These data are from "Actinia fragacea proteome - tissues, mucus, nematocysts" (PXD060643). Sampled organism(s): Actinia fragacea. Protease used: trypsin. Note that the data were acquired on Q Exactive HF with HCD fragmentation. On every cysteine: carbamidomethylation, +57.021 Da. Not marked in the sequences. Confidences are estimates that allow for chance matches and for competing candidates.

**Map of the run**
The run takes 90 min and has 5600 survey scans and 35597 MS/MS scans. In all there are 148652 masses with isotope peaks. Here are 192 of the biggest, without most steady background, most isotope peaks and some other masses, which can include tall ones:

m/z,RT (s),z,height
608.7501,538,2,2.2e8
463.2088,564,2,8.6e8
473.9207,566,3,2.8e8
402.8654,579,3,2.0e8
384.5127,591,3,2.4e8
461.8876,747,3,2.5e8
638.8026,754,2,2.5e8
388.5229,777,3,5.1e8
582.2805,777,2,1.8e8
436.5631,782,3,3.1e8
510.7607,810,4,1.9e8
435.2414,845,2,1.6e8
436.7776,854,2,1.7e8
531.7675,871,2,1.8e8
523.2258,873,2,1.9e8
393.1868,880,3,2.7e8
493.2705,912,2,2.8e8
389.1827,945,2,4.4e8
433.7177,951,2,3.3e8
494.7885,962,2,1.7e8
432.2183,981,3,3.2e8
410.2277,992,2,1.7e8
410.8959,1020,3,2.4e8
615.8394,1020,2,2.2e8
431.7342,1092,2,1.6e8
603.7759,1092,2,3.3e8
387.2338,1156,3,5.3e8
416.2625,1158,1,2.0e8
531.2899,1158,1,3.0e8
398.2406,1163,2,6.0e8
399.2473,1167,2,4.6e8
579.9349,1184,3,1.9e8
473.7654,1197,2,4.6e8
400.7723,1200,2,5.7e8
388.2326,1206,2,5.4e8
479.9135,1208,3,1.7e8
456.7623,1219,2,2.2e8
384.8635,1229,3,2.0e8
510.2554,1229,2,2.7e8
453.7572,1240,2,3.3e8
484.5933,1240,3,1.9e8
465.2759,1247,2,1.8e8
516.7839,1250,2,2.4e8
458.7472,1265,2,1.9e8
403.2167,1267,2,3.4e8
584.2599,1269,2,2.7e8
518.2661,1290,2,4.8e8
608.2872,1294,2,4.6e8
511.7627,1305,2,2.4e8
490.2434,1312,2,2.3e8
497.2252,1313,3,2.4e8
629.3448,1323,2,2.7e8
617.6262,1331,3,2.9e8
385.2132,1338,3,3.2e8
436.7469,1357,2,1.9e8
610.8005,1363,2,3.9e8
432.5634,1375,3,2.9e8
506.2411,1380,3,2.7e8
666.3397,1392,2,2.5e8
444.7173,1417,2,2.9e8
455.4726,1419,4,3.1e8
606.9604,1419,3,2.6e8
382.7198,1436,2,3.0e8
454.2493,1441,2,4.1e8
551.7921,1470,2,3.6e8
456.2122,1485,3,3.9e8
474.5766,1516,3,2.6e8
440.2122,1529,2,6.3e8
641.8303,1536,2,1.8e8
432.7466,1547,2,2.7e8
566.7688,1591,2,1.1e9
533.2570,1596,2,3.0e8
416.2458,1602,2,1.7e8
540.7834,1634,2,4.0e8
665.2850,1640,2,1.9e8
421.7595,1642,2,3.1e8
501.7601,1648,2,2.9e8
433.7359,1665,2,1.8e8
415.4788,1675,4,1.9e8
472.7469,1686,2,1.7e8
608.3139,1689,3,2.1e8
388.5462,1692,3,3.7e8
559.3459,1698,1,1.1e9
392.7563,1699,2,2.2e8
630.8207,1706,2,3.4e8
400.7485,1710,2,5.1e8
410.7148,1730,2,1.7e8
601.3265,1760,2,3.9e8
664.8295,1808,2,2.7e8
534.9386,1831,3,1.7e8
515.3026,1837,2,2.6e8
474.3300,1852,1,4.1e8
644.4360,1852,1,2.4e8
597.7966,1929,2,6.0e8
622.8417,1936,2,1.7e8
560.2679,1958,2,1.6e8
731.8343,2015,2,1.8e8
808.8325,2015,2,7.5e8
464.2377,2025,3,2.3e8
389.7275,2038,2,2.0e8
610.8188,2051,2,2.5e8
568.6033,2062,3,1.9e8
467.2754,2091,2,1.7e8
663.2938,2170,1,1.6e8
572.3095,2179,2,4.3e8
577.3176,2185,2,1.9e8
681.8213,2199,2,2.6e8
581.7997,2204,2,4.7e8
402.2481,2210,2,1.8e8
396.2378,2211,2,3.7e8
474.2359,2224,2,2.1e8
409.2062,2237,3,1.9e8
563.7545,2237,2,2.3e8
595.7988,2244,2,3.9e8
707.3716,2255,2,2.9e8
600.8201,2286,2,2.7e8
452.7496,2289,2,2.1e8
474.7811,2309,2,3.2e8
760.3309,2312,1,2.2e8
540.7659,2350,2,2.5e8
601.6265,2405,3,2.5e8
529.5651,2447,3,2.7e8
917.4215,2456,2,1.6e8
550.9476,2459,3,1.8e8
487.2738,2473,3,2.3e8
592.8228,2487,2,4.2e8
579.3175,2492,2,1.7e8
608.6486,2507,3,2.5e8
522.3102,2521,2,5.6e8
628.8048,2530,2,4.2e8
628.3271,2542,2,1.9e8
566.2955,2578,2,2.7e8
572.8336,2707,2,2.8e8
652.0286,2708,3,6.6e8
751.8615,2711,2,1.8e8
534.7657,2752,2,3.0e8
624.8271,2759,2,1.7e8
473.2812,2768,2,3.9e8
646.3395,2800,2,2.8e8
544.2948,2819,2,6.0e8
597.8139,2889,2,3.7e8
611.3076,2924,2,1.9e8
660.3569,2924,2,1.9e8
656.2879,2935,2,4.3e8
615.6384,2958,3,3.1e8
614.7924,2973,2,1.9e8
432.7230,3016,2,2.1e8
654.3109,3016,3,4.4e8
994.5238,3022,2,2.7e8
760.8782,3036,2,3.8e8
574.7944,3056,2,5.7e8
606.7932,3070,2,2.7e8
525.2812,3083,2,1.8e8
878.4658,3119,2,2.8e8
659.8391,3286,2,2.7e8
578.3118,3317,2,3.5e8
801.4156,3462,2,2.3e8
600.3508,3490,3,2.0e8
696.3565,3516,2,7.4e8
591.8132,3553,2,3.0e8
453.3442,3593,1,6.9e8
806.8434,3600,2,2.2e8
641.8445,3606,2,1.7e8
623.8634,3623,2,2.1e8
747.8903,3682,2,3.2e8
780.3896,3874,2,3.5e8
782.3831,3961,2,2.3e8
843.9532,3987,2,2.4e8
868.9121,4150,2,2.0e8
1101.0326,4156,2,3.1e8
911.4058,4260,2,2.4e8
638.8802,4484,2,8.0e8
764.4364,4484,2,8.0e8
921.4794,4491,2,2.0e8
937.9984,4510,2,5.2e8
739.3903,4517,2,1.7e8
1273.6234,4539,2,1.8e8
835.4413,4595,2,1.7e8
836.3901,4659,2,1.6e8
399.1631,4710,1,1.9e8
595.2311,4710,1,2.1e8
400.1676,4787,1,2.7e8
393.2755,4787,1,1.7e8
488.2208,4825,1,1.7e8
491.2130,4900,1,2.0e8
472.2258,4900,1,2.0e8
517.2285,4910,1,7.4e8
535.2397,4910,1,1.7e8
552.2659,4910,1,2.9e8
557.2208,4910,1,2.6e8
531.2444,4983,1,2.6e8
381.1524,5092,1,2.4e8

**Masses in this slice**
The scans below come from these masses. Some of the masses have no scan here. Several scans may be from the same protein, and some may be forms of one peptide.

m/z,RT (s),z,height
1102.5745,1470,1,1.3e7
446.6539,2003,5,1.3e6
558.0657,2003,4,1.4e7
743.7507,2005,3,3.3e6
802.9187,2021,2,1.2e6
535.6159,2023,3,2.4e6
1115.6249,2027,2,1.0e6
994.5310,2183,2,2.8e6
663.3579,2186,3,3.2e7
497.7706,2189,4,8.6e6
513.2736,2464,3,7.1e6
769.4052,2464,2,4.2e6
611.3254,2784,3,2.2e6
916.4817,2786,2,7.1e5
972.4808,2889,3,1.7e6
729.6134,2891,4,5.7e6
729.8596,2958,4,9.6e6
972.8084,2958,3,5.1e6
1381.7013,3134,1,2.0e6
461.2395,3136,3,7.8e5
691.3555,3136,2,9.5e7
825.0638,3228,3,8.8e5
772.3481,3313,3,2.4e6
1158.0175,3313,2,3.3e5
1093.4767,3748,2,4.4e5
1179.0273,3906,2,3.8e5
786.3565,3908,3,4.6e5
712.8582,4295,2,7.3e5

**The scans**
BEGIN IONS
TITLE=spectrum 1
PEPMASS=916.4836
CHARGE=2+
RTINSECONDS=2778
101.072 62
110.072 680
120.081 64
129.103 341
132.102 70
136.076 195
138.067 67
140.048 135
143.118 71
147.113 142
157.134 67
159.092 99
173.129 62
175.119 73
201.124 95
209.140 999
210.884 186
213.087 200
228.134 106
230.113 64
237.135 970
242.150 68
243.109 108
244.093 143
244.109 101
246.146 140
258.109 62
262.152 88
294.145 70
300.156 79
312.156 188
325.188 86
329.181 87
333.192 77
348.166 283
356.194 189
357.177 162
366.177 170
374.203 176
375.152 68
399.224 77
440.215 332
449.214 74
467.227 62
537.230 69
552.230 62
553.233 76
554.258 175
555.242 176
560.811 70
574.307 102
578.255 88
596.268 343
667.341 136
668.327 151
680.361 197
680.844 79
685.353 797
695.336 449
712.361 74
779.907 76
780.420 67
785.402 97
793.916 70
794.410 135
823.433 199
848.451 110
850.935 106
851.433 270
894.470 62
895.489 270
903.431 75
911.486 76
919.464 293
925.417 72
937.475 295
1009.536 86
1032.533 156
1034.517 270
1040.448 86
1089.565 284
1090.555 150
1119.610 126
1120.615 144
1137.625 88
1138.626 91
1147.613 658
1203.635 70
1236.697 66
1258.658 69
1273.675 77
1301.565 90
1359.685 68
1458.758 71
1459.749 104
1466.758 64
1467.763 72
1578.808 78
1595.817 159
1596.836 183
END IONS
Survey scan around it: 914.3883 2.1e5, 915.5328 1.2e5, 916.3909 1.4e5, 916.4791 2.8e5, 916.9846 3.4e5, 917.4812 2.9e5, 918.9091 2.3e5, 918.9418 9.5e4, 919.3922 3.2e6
Possible peptides: {"HVETEVKNPLPDVQNI": "near certain, 99%"}
From: Microtubule-associated protein futsch-like (LOC116298974, A0A6P8ICI1, Actinia tenebrosa)
Assignments: 101.07 Q immonium, 110.07 H immonium, 132.10 y1, 209.14 a2, 213.09 int. PD, 228.13 y2-H2O, 237.14 b2, 243.11 int. QN, 246.15 y2, 312.16 int. PDV, 325.19 int. NPL, 348.17 b3-H2O, 356.19 y3-H2O, 357.18 y3-NH3, 366.18 b3, 374.20 y3, 440.22 int. PDVQ, 449.21 b4-H2O, 467.23 b4, 554.26 int. PDVQN, 560.81 y10-NH3++, 574.31 b10++, 578.26 b5-H2O, 596.27 b5, 667.34 y6-H2O, 668.33 y6-NH3, 685.35 y6, 695.34 b6, 780.42 y7-H2O, 785.40 b14-NH3++, 793.92 b14++, 823.43 b7, 850.94 b15++, 895.49 y8, 919.46 b8-H2O, 937.48 b8, 1009.54 y9, 1034.52 b9, 1119.61 y10-H2O, 1120.62 y10-H2O isotope, 1137.63 y10, 1138.63 y10 isotope, 1147.61 b10, 1236.70 y11, 1359.69 b12, 1458.76 b13, 1459.75 b13 isotope, 1578.81 y14-NH3, 1595.82 y14

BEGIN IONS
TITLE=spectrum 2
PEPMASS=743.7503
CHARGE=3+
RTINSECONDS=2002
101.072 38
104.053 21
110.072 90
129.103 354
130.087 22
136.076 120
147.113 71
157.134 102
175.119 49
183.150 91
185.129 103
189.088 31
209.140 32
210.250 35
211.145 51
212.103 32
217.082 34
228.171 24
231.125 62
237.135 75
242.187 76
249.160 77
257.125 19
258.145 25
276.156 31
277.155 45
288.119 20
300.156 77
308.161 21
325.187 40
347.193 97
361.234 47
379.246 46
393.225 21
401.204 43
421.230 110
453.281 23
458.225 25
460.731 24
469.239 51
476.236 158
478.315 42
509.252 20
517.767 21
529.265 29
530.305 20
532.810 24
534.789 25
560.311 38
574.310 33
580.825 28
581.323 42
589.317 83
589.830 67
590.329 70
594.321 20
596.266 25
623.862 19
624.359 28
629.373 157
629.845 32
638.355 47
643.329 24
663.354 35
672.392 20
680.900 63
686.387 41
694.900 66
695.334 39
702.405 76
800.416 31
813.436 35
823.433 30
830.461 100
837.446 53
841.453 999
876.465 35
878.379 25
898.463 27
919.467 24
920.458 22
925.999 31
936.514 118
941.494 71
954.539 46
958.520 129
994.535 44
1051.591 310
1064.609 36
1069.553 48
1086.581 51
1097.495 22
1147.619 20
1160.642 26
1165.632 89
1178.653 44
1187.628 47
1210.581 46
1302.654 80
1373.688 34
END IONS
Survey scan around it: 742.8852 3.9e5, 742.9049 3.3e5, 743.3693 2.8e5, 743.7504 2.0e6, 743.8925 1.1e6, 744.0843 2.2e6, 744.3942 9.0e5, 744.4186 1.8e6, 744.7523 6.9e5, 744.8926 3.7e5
Possible peptides: {"LKHVETEVKNPLPDVQNIR": "near certain, 99%"}
From: Microtubule-associated protein futsch-like (LOC116298974, A0A6P8ICI1, Actinia tenebrosa)
Assignments: 101.07 Q immonium, 110.07 H immonium, 175.12 y1, 183.15 int. PL-CO, 209.14 int. HV-CO, 211.15 int. PL, 212.10 int. NP, 228.17 int. VK, 237.14 int. HV, 242.19 b2, 325.19 int. NPL, 361.23 b3-H2O, 379.25 b3, 421.23 y7++, 453.28 int. KNPL, 478.32 b4, 530.31 y4, 532.81 b9++, 574.31 y10-H2O++, 580.83 b10-H2O++, 581.32 b10-NH3++, 589.83 b10++, 590.33 b5-NH3, 629.37 y5, 629.85 b11-NH3++, 638.36 b11++, 663.35 y17+++, 686.39 b12-NH3++, 694.90 b12++, 837.45 b7, 841.45 y7, 876.47 y15++, 926.00 y16++, 936.51 b8, 954.54 y8, 994.54 y17++, 1051.59 y9, 1064.61 b9, 1147.62 y10-H2O, 1160.64 b10-H2O, 1165.63 y10, 1178.65 b10
Likely interfering peptide: LADTQQQLIEAEK, 2+, precursor 743.89. Ions: 147.11 y1, 185.13 b2, 276.16 y2, 300.16 b3, 347.19 y3, 401.20 b4, 476.24 y4, 529.27 b5, 589.32 y5, 702.41 y6, 830.46 y7, 898.46 b8, 958.52 y8, 1086.58 y9, 1187.63 y10, 1302.65 y11, 1373.69 y12

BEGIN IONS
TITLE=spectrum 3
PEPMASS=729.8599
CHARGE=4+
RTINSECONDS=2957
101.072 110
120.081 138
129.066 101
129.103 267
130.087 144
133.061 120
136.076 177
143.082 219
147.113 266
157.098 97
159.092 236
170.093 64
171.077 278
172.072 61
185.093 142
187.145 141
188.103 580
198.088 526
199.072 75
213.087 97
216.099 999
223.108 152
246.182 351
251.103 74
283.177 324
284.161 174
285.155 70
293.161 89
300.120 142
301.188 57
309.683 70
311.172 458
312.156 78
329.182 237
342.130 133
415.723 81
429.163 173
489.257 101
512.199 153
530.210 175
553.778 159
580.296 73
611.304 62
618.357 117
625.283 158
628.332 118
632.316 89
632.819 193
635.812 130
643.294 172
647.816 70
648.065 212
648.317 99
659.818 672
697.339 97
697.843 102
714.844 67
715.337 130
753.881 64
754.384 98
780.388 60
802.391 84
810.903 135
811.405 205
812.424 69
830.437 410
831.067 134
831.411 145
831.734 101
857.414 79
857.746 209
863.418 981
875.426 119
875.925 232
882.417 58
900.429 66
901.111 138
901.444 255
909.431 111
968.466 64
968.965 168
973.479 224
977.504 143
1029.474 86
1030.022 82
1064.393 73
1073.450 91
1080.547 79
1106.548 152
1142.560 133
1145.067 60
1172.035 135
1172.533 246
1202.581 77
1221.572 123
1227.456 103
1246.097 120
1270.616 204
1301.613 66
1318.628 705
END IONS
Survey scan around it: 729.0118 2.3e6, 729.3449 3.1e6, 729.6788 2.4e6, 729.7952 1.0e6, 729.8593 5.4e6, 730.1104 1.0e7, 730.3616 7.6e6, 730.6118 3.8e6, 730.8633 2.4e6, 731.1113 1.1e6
Possible peptides: {"NTLPSDETIKQ[Deamidated]ELQPDEFPDRSEVK": "very likely, 90%"}
From: Microtubule-associated protein futsch-like (LOC116298974, A0A6P8ICI1, Actinia tenebrosa)
Assignments: 101.07 Q immonium, 120.08 F immonium, 129.10 y1-H2O, 130.09 y1-NH3, 147.11 y1, 157.10 int. PS-CO, 185.09 int. PS, 188.10 a2, 198.09 b2-H2O, 199.07 b2-NH3, 213.09 int. PD, 216.10 b2, 246.18 y2, 300.12 int. PSD, 301.19 a3, 309.68 y5++, 311.17 b3-H2O, 312.16 b3-NH3, 329.18 b3, 342.13 int. PDE, 415.72 y7++, 429.16 int. PSDE, 489.26 y8++, 530.21 int. PSDET, 553.78 y9++, 618.36 y5, 643.29 int. PSDETI, 647.82 y22++++, 648.07 y22++++ isotope, 648.32 y22++++ 2nd isotope, 659.82 y11++, 714.84 y12-H2O++, 715.34 y12-NH3++, 780.39 y13++, 812.42 y7-H2O, 830.44 y7, 831.07 y21+++, 863.42 y22+++, 900.43 y15-H2O++, 901.11 y23+++, 901.44 y23+++ isotope, 909.43 y15++, 973.48 y16++, 977.50 y8, 1030.02 y17++, 1080.55 y18++, 1106.55 y9, 1145.07 y19++, 1202.58 y20++, 1221.57 y10, 1246.10 y21++, 1301.61 y11-NH3, 1318.63 y11

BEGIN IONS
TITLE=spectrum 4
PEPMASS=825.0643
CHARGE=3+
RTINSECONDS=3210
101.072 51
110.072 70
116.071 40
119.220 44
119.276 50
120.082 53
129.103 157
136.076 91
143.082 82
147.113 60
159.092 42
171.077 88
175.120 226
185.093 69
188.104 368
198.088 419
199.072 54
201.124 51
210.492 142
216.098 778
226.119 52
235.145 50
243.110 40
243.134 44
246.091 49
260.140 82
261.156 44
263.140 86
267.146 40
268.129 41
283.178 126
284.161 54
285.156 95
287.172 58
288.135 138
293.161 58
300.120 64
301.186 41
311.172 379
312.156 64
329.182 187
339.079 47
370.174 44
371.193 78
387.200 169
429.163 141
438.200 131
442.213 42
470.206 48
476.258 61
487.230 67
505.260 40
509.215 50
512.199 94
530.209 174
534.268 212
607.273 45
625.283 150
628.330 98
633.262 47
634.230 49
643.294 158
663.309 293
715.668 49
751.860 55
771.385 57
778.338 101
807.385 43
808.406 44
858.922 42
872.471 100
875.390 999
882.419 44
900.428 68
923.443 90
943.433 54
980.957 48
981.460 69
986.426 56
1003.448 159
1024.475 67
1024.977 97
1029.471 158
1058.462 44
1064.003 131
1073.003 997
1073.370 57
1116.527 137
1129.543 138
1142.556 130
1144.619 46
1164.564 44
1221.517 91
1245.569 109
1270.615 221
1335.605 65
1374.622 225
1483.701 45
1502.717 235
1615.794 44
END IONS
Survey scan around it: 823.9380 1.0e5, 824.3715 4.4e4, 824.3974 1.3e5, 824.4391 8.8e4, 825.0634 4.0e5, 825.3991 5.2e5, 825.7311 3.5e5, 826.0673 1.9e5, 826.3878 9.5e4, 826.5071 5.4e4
Relative to scan 3, this peptide measures about 443.24 Da lighter. Recurring here: scan 3's b2 and b3. Moved by the same mass: scan 3's y5 to 175.12 (y1 here), y7 to 387.20 (y3 here), y8 to 534.27 (y4 here), y9 to 663.31 (y5 here), y10 to 778.34 (y6 here).
Possible peptides: {"NTLPSDETIKQ[Deamidated]ELQPDEFPDR": "near certain, 99%"}
From: Microtubule-associated protein futsch-like (LOC116298974, A0A6P8ICI1, Actinia tenebrosa)
Assignments: 101.07 Q immonium, 120.08 F immonium, 175.12 y1, 185.09 int. PS, 188.10 a2, 198.09 b2-H2O, 199.07 b2-NH3, 216.10 b2, 226.12 int. QP, 243.13 int. EL, 300.12 int. PSD, 301.19 a3, 311.17 b3-H2O, 312.16 b3-NH3, 329.18 b3, 370.17 y3-NH3, 371.19 int. ELQ, 387.20 y3, 429.16 int. PSDE, 438.20 y7++, 530.21 int. PSDET, 534.27 y4, 643.29 int. PSDETI, 663.31 y5, 715.67 y18+++, 751.86 y12++, 778.34 y6, 808.41 y13++, 858.92 y14++, 875.39 y7, 923.44 y15++, 980.96 y16++, 981.46 y16++ isotope, 986.43 y8-NH3, 1003.45 y8, 1024.48 y17++, 1024.98 y17++ isotope, 1064.00 y18-H2O++, 1073.00 y18++, 1116.53 y9, 1129.54 y19++, 1245.57 y10, 1374.62 y11, 1502.72 y12, 1615.79 y13

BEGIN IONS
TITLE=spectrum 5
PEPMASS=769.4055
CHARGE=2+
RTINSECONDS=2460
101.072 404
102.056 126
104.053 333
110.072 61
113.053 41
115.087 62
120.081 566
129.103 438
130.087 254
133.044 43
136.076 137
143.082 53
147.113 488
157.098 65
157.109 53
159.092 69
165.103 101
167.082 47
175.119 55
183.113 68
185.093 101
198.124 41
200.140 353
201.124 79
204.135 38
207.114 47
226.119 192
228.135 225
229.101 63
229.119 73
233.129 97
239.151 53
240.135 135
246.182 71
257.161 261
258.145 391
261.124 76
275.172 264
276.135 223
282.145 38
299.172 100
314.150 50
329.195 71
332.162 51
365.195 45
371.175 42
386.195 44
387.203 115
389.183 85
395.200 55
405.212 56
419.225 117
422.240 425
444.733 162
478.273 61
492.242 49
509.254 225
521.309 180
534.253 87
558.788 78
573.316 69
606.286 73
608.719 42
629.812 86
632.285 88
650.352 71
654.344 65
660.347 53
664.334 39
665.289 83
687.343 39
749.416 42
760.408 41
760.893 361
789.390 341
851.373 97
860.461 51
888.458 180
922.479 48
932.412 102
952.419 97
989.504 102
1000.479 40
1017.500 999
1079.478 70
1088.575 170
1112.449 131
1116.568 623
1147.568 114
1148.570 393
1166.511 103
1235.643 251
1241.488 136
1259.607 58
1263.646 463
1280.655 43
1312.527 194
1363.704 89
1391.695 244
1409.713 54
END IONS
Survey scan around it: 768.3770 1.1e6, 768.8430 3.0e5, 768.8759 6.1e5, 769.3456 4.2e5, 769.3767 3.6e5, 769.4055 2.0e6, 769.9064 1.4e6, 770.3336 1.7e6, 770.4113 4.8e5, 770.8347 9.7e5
Possible peptides: {"RTAPFSEVEVFQK": "near certain, 99%"}
From: Microtubule-associated protein futsch-like (LOC116298974, A0A6P8ICI1, Actinia tenebrosa)
Assignments: 101.07 Q immonium, 102.06 E immonium, 120.08 F immonium, 129.10 y1-H2O, 130.09 y1-NH3, 147.11 y1, 201.12 int. EV-CO, 229.12 int. EV, 257.16 y2-H2O, 258.15 y2-NH3, 275.17 y2, 276.14 int. FQ, 314.15 int. PFS-H2O, 329.20 b3, 332.16 int. PFS, 386.20 b7-H2O++, 395.20 b7++, 405.21 y3-NH3, 422.24 y3, 444.73 b8++, 509.25 b9++, 521.31 y4, 558.79 b10++, 573.32 b5, 650.35 y5, 660.35 b6, 687.34 b12-H2O++, 749.42 y6, 760.89 precursor-NH3++, 789.39 b7, 860.46 a8, 888.46 b8, 989.50 a9, 1000.48 b9-NH3, 1017.50 b9, 1088.58 a10, 1116.57 b10, 1235.64 a11, 1263.65 b11, 1280.66 y11, 1363.70 a12, 1391.70 b12

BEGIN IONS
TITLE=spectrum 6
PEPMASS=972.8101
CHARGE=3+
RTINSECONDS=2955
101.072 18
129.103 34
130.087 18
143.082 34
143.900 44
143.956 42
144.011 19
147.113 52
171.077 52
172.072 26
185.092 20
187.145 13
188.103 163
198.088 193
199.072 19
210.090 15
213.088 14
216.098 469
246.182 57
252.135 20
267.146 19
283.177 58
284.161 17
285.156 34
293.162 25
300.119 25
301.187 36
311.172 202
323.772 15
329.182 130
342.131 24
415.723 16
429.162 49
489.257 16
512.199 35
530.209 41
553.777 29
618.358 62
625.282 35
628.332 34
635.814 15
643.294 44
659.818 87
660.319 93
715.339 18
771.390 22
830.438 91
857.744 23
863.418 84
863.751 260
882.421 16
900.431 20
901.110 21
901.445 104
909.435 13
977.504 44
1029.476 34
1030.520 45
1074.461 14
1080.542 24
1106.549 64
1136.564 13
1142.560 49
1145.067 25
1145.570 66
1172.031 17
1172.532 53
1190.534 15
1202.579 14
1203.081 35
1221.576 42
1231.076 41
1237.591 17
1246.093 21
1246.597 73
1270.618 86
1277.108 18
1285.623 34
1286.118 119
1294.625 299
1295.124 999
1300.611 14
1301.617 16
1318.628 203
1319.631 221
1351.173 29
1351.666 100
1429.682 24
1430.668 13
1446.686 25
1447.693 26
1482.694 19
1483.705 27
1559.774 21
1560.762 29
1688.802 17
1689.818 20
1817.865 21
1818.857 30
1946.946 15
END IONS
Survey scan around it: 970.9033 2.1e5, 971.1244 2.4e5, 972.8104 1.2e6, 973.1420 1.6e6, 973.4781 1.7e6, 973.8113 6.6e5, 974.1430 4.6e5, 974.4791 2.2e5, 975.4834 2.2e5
Same neutral mass as scan 3, at another charge and at about the same time. Recurring here: that scan's y11++, y15++, y18++, y19++, y20++, y21++, y22+++ and y23+++.
Possible peptides: {"NTLPSDETIKQ[Deamidated]ELQPDEFPDRSEVK": "likely, 80%", "NTLPSDETIKQELQ[Deamidated]PDEFPDRSEVK": "long shot, 15%"}
The doubt is over which residue is modified.
From: Microtubule-associated protein futsch-like (LOC116298974, A0A6P8ICI1, Actinia tenebrosa)
Assignments (best match): 101.07 Q immonium, 129.10 y1-H2O, 130.09 y1-NH3, 147.11 y1, 185.09 int. PS, 188.10 a2, 198.09 b2-H2O, 199.07 b2-NH3, 213.09 int. PD, 216.10 b2, 246.18 y2, 300.12 int. PSD, 301.19 a3, 311.17 b3-H2O, 329.18 b3, 342.13 int. PDE, 415.72 y7++, 429.16 int. PSDE, 489.26 y8++, 530.21 int. PSDET, 553.78 y9++, 618.36 y5, 643.29 int. PSDETI, 659.82 y11++, 660.32 y11++ isotope, 715.34 y12-NH3++, 771.39 y13-H2O++, 830.44 y7, 863.42 y22+++, 900.43 y15-H2O++, 901.11 y23+++, 909.44 y15++, 977.50 y8, 1080.54 y18++, 1106.55 y9, 1136.56 y19-NH3++, 1145.07 y19++, 1145.57 y19++ isotope, 1202.58 y20++, 1203.08 y20++ isotope, 1221.58 y10, 1237.59 y21-NH3++, 1246.09 y21++, 1285.62 y22-H2O++, 1286.12 y22-NH3++, 1294.63 y22++, 1300.61 y11-H2O, 1301.62 y11-H2O isotope, 1318.63 y11, 1319.63 y11 isotope, 1351.17 y23++, 1446.69 y12, 1447.69 y12 isotope, 1559.77 y13, 1688.80 y14, 1689.82 y14 isotope, 1817.87 y15, 1818.86 y15 isotope

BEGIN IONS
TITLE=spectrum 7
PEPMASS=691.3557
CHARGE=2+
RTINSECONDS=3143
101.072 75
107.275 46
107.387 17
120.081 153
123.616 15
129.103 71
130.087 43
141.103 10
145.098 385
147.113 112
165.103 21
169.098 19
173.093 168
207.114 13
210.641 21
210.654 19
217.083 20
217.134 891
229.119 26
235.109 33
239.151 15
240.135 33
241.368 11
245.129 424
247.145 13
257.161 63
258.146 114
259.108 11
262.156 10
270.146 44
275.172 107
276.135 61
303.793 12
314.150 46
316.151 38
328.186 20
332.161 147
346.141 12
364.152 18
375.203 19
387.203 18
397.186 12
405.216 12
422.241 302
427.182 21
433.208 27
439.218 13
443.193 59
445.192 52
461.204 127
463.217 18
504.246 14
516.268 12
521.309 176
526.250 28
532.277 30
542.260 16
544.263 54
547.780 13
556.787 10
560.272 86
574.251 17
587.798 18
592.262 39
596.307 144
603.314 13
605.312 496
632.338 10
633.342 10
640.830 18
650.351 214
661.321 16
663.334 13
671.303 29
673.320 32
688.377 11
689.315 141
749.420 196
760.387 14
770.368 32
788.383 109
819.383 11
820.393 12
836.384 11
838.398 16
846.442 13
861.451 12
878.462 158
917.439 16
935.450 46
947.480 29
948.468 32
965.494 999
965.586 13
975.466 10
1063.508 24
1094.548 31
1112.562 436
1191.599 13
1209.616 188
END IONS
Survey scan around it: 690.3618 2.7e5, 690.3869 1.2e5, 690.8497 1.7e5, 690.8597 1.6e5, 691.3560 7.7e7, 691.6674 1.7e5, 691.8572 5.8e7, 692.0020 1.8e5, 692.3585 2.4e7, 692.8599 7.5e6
Relative to scan 5, the neutral mass is about 156.10 Da lighter. The peaks in common include that scan's y1, y2, y3, y4, y5 and y6. Moved by the same mass: scan 5's b3 to 173.09 (b2 here), b6 to 504.25 (b5 here).
Possible peptides: {"TAPFSEVEVFQK": "near certain, 99%"}
From: Microtubule-associated protein futsch-like (LOC116298974, A0A6P8ICI1, Actinia tenebrosa)
Assignments: 101.07 Q immonium, 120.08 F immonium, 129.10 y1-H2O, 130.09 y1-NH3, 141.10 int. AP-CO, 145.10 a2, 147.11 y1, 169.10 int. AP, 173.09 b2, 207.11 int. FS-CO, 217.08 int. SE, 217.13 int. PF-CO, 229.12 int. EV, 235.11 int. FS, 245.13 int. PF, 247.15 int. VF, 257.16 y2-H2O, 258.15 y2-NH3, 270.15 b3, 275.17 y2, 276.14 int. FQ, 314.15 int. PFS-H2O, 316.15 int. SEV, 328.19 int. VEV, 332.16 int. PFS, 346.14 int. FSE-H2O, 364.15 int. FSE, 375.20 int. VFQ, 405.22 y3-NH3, 422.24 y3, 445.19 int. SEVE, 461.20 int. PFSE, 463.22 int. FSEV, 504.25 b5, 521.31 y4, 547.78 y9-H2O++, 556.79 y9++, 560.27 int. PFSEV, 596.31 y10-H2O++, 605.31 y10++, 632.34 y5-H2O, 640.83 y11++, 650.35 y5, 689.32 int. PFSEVE, 749.42 y6, 878.46 y7, 947.48 y8-H2O, 948.47 y8-NH3, 965.49 y8, 1094.55 y9-H2O, 1112.56 y9, 1191.60 y10-H2O, 1209.62 y10

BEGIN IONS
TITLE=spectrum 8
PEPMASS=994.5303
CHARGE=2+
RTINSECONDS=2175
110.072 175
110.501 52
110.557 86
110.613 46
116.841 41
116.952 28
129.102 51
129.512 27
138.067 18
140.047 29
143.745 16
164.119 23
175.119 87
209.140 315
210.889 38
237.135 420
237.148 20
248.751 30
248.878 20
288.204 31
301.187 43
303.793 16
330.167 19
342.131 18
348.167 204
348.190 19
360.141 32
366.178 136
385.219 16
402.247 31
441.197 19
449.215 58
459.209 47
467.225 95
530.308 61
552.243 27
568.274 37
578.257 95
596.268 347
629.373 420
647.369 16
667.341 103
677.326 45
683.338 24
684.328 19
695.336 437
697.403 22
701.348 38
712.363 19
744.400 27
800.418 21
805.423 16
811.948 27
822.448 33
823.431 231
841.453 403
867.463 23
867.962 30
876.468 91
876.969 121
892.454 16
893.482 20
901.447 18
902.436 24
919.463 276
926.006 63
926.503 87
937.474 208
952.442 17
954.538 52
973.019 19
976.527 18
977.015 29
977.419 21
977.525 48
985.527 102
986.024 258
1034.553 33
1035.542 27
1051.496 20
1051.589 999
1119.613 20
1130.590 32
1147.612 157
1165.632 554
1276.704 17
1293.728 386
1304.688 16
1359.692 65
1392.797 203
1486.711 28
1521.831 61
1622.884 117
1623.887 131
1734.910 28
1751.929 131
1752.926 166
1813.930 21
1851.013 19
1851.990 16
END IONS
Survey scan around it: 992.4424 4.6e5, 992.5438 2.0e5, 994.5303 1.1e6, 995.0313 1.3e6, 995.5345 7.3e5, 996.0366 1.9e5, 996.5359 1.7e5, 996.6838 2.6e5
Against scan 1, this peptide measures about 156.09 Da heavier. Shared peaks include scan 1's b3, b4, b5, b6, b7, b8, b10 and b12. Moved by the same mass: scan 1's y1 to 288.20 (y2 here), y2 to 402.25 (y3 here), y3 to 530.31 (y4 here), y6 to 841.45 (y7 here), y8 to 1051.59 (y9 here).
Possible peptides: {"HVETEVKNPLPDVQNIR": "near certain, 99%"}
From: Microtubule-associated protein futsch-like (LOC116298974, A0A6P8ICI1, Actinia tenebrosa)
Assignments: 110.07 H immonium, 175.12 y1, 209.14 a2, 237.14 b2, 288.20 y2, 330.17 int. VET, 342.13 int. ETE-H2O, 348.17 b3-H2O, 360.14 int. ETE, 366.18 b3, 385.22 y3-NH3, 402.25 y3, 449.22 b4-H2O, 459.21 int. VETE, 467.23 b4, 530.31 y4, 568.27 a5, 578.26 b5-H2O, 596.27 b5, 629.37 y5, 647.37 y11++, 667.34 a6, 677.33 b6-H2O, 695.34 b6, 744.40 y6, 805.42 b7-H2O, 811.95 y14++, 823.43 b7, 841.45 y7, 867.46 y15-H2O++, 867.96 y15-NH3++, 876.47 y15++, 876.97 y15++ isotope, 919.46 b8-H2O, 926.01 y16++, 926.50 y16++ isotope, 937.47 b8, 954.54 y8, 985.53 precursor-H2O++, 986.02 precursor-NH3++, 1051.59 y9, 1119.61 a10, 1130.59 b10-NH3, 1147.61 b10, 1165.63 y10, 1276.70 y11-NH3, 1293.73 y11, 1359.69 b12, 1392.80 y12, 1521.83 y13, 1622.88 y14, 1623.89 y14 isotope, 1734.91 y15-NH3, 1751.93 y15, 1752.93 y15 isotope, 1813.93 b16, 1851.01 y16

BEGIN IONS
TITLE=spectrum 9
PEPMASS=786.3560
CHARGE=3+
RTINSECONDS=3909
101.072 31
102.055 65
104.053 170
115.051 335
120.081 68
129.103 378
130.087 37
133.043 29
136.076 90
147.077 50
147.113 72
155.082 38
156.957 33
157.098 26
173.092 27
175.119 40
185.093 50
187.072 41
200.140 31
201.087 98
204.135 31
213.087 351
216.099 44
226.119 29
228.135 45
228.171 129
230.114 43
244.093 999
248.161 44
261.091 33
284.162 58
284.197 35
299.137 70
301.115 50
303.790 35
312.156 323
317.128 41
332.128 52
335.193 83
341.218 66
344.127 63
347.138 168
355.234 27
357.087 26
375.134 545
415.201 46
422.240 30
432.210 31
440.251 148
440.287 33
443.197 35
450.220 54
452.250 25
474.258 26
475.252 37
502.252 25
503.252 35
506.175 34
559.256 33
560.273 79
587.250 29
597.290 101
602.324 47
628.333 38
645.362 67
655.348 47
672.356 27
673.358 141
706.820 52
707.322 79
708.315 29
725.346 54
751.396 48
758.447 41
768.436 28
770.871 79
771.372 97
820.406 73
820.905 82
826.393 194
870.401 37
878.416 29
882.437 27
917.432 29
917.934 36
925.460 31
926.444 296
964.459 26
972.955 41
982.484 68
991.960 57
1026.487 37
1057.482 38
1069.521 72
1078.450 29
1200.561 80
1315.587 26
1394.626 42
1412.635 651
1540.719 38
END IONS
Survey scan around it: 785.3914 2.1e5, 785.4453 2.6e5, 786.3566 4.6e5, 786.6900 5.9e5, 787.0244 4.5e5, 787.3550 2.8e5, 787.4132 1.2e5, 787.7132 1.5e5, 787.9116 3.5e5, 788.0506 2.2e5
Possible peptides: {"[Carbamyl]-AEMMPDVKPDMSGVTQFDSTK": "very likely, 90%"}
From: Microtubule-associated protein futsch-like (LOC116298974, A0A6P8ICI1, Actinia tenebrosa)
Assignments: 101.07 Q immonium, 102.06 E immonium, 104.05 M immonium, 115.05 b1, 120.08 F immonium, 129.10 y1-H2O, 130.09 y1-NH3, 147.11 y1, 157.10 int. GV, 185.09 int. PD-CO, 213.09 int. PD, 216.10 a2, 228.17 int. VK, 230.11 int. TQ, 244.09 b2, 248.16 y2, 261.09 int. EM, 312.16 int. PDV, 335.19 y3, 344.13 int. MPD, 347.14 a3, 375.13 b3, 432.21 y4-H2O, 440.25 int. PDVK, 443.20 int. MPDV, 450.22 y4, 506.18 b4, 587.25 int. PDMSGV, 597.29 y5, 706.82 y13++, 707.32 y13++ isotope, 708.32 y6-NH3, 725.35 y6, 770.87 y14++, 771.37 y14++ isotope, 820.41 y15++, 820.91 y15++ isotope, 826.39 y7, 917.43 y17-H2O++, 917.93 y17-NH3++, 925.46 y8, 926.44 y17++, 982.48 y9, 991.96 y18++, 1057.48 y19++, 1069.52 y10, 1200.56 y11, 1315.59 y12, 1394.63 y13-H2O, 1412.64 y13, 1540.72 y14

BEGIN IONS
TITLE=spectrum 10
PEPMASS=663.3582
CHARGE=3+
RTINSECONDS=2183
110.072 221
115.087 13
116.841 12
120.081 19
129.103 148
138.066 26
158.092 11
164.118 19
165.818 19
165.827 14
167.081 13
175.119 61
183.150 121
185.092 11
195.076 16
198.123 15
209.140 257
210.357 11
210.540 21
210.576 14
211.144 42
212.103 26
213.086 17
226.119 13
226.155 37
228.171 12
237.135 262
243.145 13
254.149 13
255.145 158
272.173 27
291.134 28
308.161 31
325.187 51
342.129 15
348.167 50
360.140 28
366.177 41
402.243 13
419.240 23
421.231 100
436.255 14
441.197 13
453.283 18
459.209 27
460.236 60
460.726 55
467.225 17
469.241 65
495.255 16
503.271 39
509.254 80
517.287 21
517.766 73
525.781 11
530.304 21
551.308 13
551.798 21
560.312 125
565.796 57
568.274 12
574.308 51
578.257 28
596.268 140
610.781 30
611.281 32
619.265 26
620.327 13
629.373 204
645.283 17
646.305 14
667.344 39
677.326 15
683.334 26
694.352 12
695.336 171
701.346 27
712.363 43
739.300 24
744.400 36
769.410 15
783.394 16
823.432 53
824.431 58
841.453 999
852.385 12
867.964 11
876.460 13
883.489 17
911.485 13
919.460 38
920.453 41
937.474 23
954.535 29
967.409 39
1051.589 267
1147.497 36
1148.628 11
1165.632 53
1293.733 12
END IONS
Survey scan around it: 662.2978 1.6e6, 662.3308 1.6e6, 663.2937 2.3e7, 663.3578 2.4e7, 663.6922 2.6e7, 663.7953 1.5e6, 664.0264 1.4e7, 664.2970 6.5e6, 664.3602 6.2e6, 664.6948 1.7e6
The same neutral mass as scan 8, at another charge and at about the same time. Shared peaks include scan 8's y5, y6, y7, y8, y9, y10, y11 and y15++.
Possible peptides: {"HVETEVKNPLPDVQNIR": "near certain, 99%"}
From: Microtubule-associated protein futsch-like (LOC116298974, A0A6P8ICI1, Actinia tenebrosa)
Assignments: 110.07 H immonium, 158.09 y1-NH3, 175.12 y1, 183.15 int. PL-CO, 185.09 int. PD-CO, 209.14 a2, 211.14 int. PL, 212.10 int. NP, 213.09 int. PD, 228.17 int. VK, 237.14 b2, 243.15 int. KN, 325.19 int. NPL, 342.13 int. ETE-H2O, 360.14 int. ETE, 366.18 b3, 402.24 y3, 421.23 y7++, 453.28 int. KNPL, 459.21 int. VETE, 460.24 b8-H2O++, 460.73 b8-NH3++, 467.23 b4, 469.24 b8++, 509.25 b9-NH3++, 517.77 b9++, 530.30 y4, 565.80 b10-NH3++, 568.27 a5, 574.31 b10++, 578.26 b5-H2O, 596.27 b5, 629.37 y5, 667.34 a6, 677.33 b6-H2O, 695.34 b6, 744.40 y6, 823.43 b7, 824.43 y7-NH3, 841.45 y7, 876.46 y15++, 919.46 b8-H2O, 920.45 b8-NH3, 937.47 b8, 954.54 y8, 1051.59 y9, 1165.63 y10, 1293.73 y11

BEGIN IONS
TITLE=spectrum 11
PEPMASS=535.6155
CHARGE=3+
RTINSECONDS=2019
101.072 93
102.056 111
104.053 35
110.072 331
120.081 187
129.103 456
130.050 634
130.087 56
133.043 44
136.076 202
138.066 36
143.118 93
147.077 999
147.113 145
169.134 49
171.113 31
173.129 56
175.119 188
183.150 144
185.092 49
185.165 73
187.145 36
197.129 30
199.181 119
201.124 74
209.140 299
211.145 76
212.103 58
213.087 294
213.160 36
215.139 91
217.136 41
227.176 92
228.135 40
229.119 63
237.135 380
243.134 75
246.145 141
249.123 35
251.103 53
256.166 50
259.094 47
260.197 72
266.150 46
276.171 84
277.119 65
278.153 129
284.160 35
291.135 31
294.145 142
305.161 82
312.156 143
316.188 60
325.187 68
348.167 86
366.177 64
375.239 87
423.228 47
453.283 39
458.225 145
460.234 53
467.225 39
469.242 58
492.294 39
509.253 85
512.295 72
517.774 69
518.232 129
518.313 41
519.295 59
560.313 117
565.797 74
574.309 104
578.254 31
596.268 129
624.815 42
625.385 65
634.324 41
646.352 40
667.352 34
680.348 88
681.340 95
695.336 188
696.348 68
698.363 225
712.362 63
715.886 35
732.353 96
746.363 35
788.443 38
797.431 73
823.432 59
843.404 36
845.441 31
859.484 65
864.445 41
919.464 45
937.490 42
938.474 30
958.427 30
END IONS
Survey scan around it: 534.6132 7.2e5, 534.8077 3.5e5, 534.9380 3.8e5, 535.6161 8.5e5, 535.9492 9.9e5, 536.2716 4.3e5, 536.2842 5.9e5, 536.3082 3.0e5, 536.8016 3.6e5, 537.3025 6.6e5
Compared with scan 1, the neutral mass is about 227.13 Da lighter. The peaks in common include scan 1's b2, b3, b4, b5, b6, b7 and b10++. Shifted by that mass, divided by the ion's charge: that scan's b14++ to 680.35 (b12++ here), y3 to 147.08 (y1 here), y6 to 458.23 (y4 here).
Possible peptides: {"HVETEVKNPLPDVQ": "near certain, 99%"}
From: Microtubule-associated protein futsch-like (LOC116298974, A0A6P8ICI1, Actinia tenebrosa)
Assignments: 101.07 Q immonium, 102.06 E immonium, 110.07 H immonium, 130.05 y1-NH3, 147.08 y1, 183.15 int. PL-CO, 185.09 int. PD-CO, 209.14 a2, 211.15 int. PL, 212.10 int. NP, 213.09 int. PD, 228.14 y2-H2O, 229.12 y2-NH3, 237.14 b2, 246.15 y2, 312.16 int. PDV, 325.19 int. NPL, 366.18 b3, 453.28 int. KNPL, 458.23 y4, 460.23 b8-H2O++, 467.23 b4, 469.24 b8++, 509.25 b9-NH3++, 565.80 b10-NH3++, 574.31 b10++, 578.25 b5-H2O, 596.27 b5, 680.35 b12++, 695.34 b6, 823.43 b7, 919.46 b8-H2O

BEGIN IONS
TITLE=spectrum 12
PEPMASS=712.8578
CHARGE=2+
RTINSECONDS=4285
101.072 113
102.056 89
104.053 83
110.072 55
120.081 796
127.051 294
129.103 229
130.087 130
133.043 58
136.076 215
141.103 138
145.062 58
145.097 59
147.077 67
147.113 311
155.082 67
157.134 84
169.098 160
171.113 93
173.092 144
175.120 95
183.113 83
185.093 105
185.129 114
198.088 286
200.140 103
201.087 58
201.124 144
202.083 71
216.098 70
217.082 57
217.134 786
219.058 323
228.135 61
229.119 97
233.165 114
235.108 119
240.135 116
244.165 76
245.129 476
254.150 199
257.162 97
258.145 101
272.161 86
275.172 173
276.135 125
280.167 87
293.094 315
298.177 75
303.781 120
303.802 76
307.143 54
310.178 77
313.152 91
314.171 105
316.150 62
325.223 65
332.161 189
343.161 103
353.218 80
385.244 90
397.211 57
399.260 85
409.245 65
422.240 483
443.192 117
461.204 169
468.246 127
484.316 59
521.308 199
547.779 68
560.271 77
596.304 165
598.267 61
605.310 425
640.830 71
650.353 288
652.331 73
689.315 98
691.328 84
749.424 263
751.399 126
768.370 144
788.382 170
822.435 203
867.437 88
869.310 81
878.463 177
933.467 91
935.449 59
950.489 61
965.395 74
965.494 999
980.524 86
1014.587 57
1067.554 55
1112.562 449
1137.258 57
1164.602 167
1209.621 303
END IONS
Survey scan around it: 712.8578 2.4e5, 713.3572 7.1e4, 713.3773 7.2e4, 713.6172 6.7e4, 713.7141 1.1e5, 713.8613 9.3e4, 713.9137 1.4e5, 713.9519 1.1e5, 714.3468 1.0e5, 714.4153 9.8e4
Relative to scan 7, the neutral mass is about 43.00 Da heavier. Recurring here: that scan's y5, y6, y7, y8, y9, y10, y10++ and y11++. Moved by the same mass: scan 7's b2 to 216.10, b3 to 313.15.
Possible peptides: {"[Carbamyl]-TAPFSEVEVFQK": "very likely, 85%"}
From: Microtubule-associated protein futsch-like (LOC116298974, A0A6P8ICI1, Actinia tenebrosa)
Assignments: 101.07 Q immonium, 102.06 E immonium, 120.08 F immonium, 129.10 y1-H2O, 130.09 y1-NH3, 145.06 b1, 147.11 y1, 198.09 b2-H2O, 216.10 b2, 257.16 y2-H2O, 258.15 y2-NH3, 275.17 y2, 313.15 b3, 316.15 int. SEV, 332.16 int. PFS, 422.24 y3, 461.20 int. PFSE, 521.31 y4, 547.78 y9-H2O++, 560.27 int. PFSEV, 596.30 y10-H2O++, 605.31 y10++, 640.83 y11++, 650.35 y5, 689.32 int. PFSEVE, 749.42 y6, 878.46 y7, 965.49 y8, 1112.56 y9, 1209.62 y10

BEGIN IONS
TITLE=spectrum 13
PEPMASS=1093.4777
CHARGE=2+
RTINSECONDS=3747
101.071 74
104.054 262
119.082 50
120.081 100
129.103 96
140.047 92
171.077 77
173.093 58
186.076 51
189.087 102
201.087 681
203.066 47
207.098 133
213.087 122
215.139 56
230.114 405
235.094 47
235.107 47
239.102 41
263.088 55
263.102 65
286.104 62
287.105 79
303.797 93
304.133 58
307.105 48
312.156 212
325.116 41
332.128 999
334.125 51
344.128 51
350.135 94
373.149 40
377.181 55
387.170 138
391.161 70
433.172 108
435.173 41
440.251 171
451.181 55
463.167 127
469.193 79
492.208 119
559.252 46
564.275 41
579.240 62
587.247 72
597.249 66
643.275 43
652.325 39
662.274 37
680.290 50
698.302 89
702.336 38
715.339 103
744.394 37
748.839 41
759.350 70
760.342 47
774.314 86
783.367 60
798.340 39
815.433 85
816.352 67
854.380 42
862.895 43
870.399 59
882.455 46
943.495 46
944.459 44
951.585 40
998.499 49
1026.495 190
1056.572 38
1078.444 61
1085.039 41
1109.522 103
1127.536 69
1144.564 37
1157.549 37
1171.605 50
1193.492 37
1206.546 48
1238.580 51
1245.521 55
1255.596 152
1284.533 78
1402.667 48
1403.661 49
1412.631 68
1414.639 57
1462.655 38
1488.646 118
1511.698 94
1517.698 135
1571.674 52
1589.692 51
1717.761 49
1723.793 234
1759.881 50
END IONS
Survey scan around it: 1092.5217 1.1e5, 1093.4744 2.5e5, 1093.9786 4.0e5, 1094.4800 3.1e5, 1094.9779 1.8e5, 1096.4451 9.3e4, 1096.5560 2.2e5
Possible peptides: {"AEMMPDVKPDMSGVTQFDST": "near certain, 99%"}
From: Microtubule-associated protein futsch-like (LOC116298974, A0A6P8ICI1, Actinia tenebrosa)
Assignments: 101.07 Q immonium, 104.05 M immonium, 120.08 F immonium, 173.09 a2, 189.09 y2-H2O, 201.09 b2, 203.07 int. DS, 207.10 y2, 213.09 int. PD, 230.11 int. TQ, 235.09 int. MM-CO, 235.11 int. FD-CO, 263.09 int. MM, 263.10 int. FD, 304.13 a3, 312.16 int. PDV, 332.13 b3, 344.13 int. MPD, 350.14 int. FDS, 377.18 int. TQF, 391.16 int. QFD, 435.17 a4, 440.25 int. PDVK, 451.18 y4-H2O, 463.17 b4, 469.19 y4, 492.21 int. TQFD, 579.24 y5-H2O, 587.25 int. PDMSGV, 597.25 y5, 652.33 int. PDVKPD, 680.29 y6-H2O, 698.30 y6, 774.31 b7, 854.38 y8, 1245.52 b11, 1284.53 y12, 1412.63 y13, 1488.65 b14, 1511.70 y14, 1571.67 b15-H2O, 1589.69 b15, 1717.76 b16, 1723.79 y16

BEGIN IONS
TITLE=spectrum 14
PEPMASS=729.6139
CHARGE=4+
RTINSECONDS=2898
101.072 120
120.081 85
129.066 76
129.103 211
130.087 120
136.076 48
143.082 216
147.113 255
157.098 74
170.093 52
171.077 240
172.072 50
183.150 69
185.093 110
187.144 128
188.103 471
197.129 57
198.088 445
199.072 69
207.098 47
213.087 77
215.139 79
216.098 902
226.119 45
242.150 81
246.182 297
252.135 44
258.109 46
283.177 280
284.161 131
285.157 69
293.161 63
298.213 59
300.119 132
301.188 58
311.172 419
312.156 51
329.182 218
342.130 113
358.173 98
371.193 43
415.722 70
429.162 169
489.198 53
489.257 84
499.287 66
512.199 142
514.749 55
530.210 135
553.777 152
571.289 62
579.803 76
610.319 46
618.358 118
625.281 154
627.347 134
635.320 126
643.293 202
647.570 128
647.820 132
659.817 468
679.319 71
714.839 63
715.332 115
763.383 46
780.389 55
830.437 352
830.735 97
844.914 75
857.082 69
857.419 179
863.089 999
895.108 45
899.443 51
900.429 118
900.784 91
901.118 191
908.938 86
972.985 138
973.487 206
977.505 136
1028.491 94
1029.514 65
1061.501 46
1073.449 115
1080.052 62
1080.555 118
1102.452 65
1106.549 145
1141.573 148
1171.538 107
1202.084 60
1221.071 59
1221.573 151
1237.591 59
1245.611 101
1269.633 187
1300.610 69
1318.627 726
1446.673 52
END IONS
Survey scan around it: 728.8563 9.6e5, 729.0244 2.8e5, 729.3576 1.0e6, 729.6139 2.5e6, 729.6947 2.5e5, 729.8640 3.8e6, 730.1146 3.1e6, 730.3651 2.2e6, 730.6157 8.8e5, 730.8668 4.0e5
Relative to scan 3, the neutral mass is about 0.98 Da lighter. Shared peaks include that scan's y8, y8++, y9, y9++, y10, y11, y11++ and y13++. Moved by the same mass, divided by the ion's charge: scan 3's y15++ to 908.94, y16++ to 972.99, y18++ to 1080.05, y20++ to 1202.08, y21++ to 1245.61.
Possible peptides: {"NTLPSDETIKQELQPDEFPDRSEVK": "near certain, 99%"}
From: Microtubule-associated protein futsch-like (LOC116298974, A0A6P8ICI1, Actinia tenebrosa)
Assignments: 101.07 Q immonium, 120.08 F immonium, 129.10 y1-H2O, 130.09 y1-NH3, 147.11 y1, 157.10 int. PS-CO, 185.09 int. PS, 187.14 int. TL-CO, 188.10 a2, 197.13 int. TL-H2O, 198.09 b2-H2O, 199.07 b2-NH3, 213.09 int. PD, 215.14 int. TL, 216.10 b2, 226.12 int. QP, 242.15 int. LQ, 246.18 y2, 258.11 int. QE, 300.12 int. PSD, 301.19 a3, 311.17 b3-H2O, 312.16 b3-NH3, 329.18 b3, 342.13 int. PDE, 371.19 int. QEL, 415.72 y7++, 429.16 int. PSDE, 489.20 int. PDEF, 489.26 y8++, 499.29 int. IKQE, 530.21 int. PSDET, 553.78 y9++, 618.36 y5, 643.29 int. PSDETI, 647.57 y22++++, 647.82 y22++++ isotope, 659.82 y11++, 714.84 y12-H2O++, 715.33 y12-NH3++, 763.38 y19+++, 780.39 y13++, 830.44 y7, 830.74 y21+++, 844.91 y14++, 863.09 y22+++, 900.43 y15-NH3++, 900.78 y23+++, 901.12 y23+++ isotope, 908.94 y15++, 972.99 y16++, 973.49 y16++ isotope, 977.51 y8, 1080.05 y18++, 1080.56 y18++ isotope, 1106.55 y9, 1202.08 y20++, 1221.57 y10, 1245.61 y21++, 1300.61 y11-H2O, 1318.63 y11

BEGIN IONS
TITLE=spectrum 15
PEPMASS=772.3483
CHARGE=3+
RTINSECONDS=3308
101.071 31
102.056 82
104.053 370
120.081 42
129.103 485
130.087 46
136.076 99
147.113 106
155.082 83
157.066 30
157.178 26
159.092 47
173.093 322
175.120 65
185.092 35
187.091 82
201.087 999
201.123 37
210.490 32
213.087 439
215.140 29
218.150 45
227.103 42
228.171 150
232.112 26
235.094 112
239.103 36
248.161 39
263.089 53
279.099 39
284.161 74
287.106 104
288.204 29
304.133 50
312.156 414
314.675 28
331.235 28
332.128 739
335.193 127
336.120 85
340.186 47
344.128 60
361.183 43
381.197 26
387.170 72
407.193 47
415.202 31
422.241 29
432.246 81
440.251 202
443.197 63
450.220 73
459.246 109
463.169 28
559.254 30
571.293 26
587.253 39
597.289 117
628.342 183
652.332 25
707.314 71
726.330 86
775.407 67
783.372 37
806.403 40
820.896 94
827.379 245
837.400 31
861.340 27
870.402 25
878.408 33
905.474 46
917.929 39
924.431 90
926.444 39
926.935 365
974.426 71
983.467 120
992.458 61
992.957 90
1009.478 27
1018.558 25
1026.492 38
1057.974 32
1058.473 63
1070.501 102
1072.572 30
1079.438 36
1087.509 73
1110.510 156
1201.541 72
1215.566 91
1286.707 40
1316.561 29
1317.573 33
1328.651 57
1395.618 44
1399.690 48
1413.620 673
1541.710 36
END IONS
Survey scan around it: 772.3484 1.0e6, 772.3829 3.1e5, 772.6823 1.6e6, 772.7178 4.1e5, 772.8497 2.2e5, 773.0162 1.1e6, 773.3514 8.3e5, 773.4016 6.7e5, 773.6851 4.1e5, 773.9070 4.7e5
Compared with scan 9, this peptide measures about 42.02 Da lighter. The peaks in common include scan 9's y1, y2, y3, y4 and y5.
Possible peptides: {"AEMMPDVKPDMSGVTQ[Deamidated]FDSTK": "near certain, 99%"}
From: Microtubule-associated protein futsch-like (LOC116298974, A0A6P8ICI1, Actinia tenebrosa)
Assignments: 102.06 E immonium, 104.05 M immonium, 120.08 F immonium, 129.10 y1-H2O, 130.09 y1-NH3, 147.11 y1, 159.09 y3-H2O++, 173.09 a2, 185.09 int. PD-CO, 201.09 b2, 201.12 int. VT, 213.09 int. PD, 228.17 int. VK, 235.09 int. MM-CO, 248.16 y2, 263.09 int. MM, 304.13 a3, 312.16 int. PDV, 332.13 b3, 335.19 y3, 344.13 int. MPD, 440.25 int. PDVK, 443.20 b8-NH3++, 450.22 y4, 463.17 b4, 587.25 int. PDMSGV, 597.29 y5, 652.33 int. PDVKPD, 707.31 y13++, 726.33 y6, 820.90 y15++, 827.38 y7, 878.41 y16++, 917.93 y17-H2O++, 926.44 y8, 926.94 y17++, 983.47 y9, 992.46 y18++, 992.96 y18++ isotope, 1057.97 y19++, 1058.47 y19++ isotope, 1070.50 y10, 1201.54 y11, 1316.56 y12, 1317.57 y12 isotope, 1395.62 y13-H2O, 1413.62 y13, 1541.71 y14

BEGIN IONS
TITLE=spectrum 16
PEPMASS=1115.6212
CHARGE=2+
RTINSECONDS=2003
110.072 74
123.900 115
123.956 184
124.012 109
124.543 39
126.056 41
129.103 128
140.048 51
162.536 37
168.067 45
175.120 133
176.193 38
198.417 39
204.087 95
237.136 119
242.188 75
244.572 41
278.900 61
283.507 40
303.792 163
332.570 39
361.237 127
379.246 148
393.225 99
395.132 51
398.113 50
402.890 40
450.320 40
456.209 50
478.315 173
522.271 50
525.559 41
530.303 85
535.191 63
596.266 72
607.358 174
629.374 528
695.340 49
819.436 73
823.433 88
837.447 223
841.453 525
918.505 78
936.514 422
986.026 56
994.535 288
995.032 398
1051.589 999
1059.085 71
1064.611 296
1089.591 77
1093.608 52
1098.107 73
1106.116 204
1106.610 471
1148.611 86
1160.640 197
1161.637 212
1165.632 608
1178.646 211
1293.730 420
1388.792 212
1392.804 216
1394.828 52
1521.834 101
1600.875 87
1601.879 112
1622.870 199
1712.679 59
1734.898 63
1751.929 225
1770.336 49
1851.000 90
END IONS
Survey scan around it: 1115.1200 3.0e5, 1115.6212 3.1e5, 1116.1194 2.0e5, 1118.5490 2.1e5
Possible peptides: {"LKHVETEVKNPLPDVQNIR selected as M+1": "near certain, 99%"}
From: Microtubule-associated protein futsch-like (LOC116298974, A0A6P8ICI1, Actinia tenebrosa)
Assignments: 110.07 H immonium, 175.12 y1, 237.14 int. HV, 242.19 b2, 361.24 b3-H2O, 379.25 b3, 450.32 a4, 478.32 b4, 530.30 y4, 607.36 b5, 629.37 y5, 819.44 b7-H2O, 837.45 b7, 841.45 y7, 918.51 b8-H2O, 936.51 b8, 986.03 y17-NH3++, 994.54 y17++, 995.03 y17++ isotope, 1051.59 y9, 1064.61 b9, 1106.12 precursor-H2O++, 1106.61 precursor-NH3++, 1148.61 y10-NH3, 1160.64 b10-H2O, 1161.64 b10-NH3, 1165.63 y10, 1178.65 b10, 1293.73 y11, 1388.79 b12, 1392.80 y12, 1521.83 y13, 1600.88 b14, 1601.88 b14 isotope, 1734.90 y15-NH3, 1751.93 y15, 1851.00 y16

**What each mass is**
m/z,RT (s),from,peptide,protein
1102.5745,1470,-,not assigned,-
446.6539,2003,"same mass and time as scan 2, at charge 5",LKHVETEVKNPLPDVQNIR,Microtubule-associated protein futsch-like (A0A6P8ICI1)
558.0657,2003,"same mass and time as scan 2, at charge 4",LKHVETEVKNPLPDVQNIR,Microtubule-associated protein futsch-like (A0A6P8ICI1)
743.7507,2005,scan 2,LKHVETEVKNPLPDVQNIR,Microtubule-associated protein futsch-like (A0A6P8ICI1)
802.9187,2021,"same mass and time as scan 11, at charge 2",HVETEVKNPLPDVQ,Microtubule-associated protein futsch-like (A0A6P8ICI1)
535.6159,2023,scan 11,HVETEVKNPLPDVQ,Microtubule-associated protein futsch-like (A0A6P8ICI1)
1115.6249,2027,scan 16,LKHVETEVKNPLPDVQNIR selected as M+1,Microtubule-associated protein futsch-like (A0A6P8ICI1)
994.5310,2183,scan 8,HVETEVKNPLPDVQNIR,Microtubule-associated protein futsch-like (A0A6P8ICI1)
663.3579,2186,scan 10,HVETEVKNPLPDVQNIR,Microtubule-associated protein futsch-like (A0A6P8ICI1)
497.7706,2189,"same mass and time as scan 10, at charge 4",HVETEVKNPLPDVQNIR,Microtubule-associated protein futsch-like (A0A6P8ICI1)
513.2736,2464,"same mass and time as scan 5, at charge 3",RTAPFSEVEVFQK,Microtubule-associated protein futsch-like (A0A6P8ICI1)
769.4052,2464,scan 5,RTAPFSEVEVFQK,Microtubule-associated protein futsch-like (A0A6P8ICI1)
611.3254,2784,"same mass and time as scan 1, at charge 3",HVETEVKNPLPDVQNI,Microtubule-associated protein futsch-like (A0A6P8ICI1)
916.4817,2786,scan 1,HVETEVKNPLPDVQNI,Microtubule-associated protein futsch-like (A0A6P8ICI1)
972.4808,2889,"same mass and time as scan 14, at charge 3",NTLPSDETIKQELQPDEFPDRSEVK,Microtubule-associated protein futsch-like (A0A6P8ICI1)
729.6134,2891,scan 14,NTLPSDETIKQELQPDEFPDRSEVK,Microtubule-associated protein futsch-like (A0A6P8ICI1)
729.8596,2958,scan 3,NTLPSDETIKQ[Deamidated]ELQPDEFPDRSEVK,Microtubule-associated protein futsch-like (A0A6P8ICI1)
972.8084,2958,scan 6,NTLPSDETIKQ[Deamidated]ELQPDEFPDRSEVK (site uncertain),Microtubule-associated protein futsch-like (A0A6P8ICI1)
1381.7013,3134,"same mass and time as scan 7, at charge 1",TAPFSEVEVFQK,Microtubule-associated protein futsch-like (A0A6P8ICI1)
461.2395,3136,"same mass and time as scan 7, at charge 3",TAPFSEVEVFQK,Microtubule-associated protein futsch-like (A0A6P8ICI1)
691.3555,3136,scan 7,TAPFSEVEVFQK,Microtubule-associated protein futsch-like (A0A6P8ICI1)
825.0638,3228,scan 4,NTLPSDETIKQ[Deamidated]ELQPDEFPDR,Microtubule-associated protein futsch-like (A0A6P8ICI1)
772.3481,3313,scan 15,AEMMPDVKPDMSGVTQ[Deamidated]FDSTK,Microtubule-associated protein futsch-like (A0A6P8ICI1)
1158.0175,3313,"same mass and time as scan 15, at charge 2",AEMMPDVKPDMSGVTQ[Deamidated]FDSTK,Microtubule-associated protein futsch-like (A0A6P8ICI1)
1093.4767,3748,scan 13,AEMMPDVKPDMSGVTQFDST,Microtubule-associated protein futsch-like (A0A6P8ICI1)
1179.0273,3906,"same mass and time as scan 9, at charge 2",[Carbamyl]-AEMMPDVKPDMSGVTQFDSTK,Microtubule-associated protein futsch-like (A0A6P8ICI1)
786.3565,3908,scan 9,[Carbamyl]-AEMMPDVKPDMSGVTQFDSTK,Microtubule-associated protein futsch-like (A0A6P8ICI1)
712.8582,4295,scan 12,[Carbamyl]-TAPFSEVEVFQK,Microtubule-associated protein futsch-like (A0A6P8ICI1)

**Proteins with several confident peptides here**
- Scans 1, 2, 3, 4, 5, 6, 7, 8, 9, 10, 11, 12, 13, 14, 15 and 16: 10 peptides of Microtubule-associated protein futsch-like (LOC116298974, A0A6P8ICI1, Actinia tenebrosa). These scans cover residues 28-52, 81-93 and 96-135 of its 348 residues.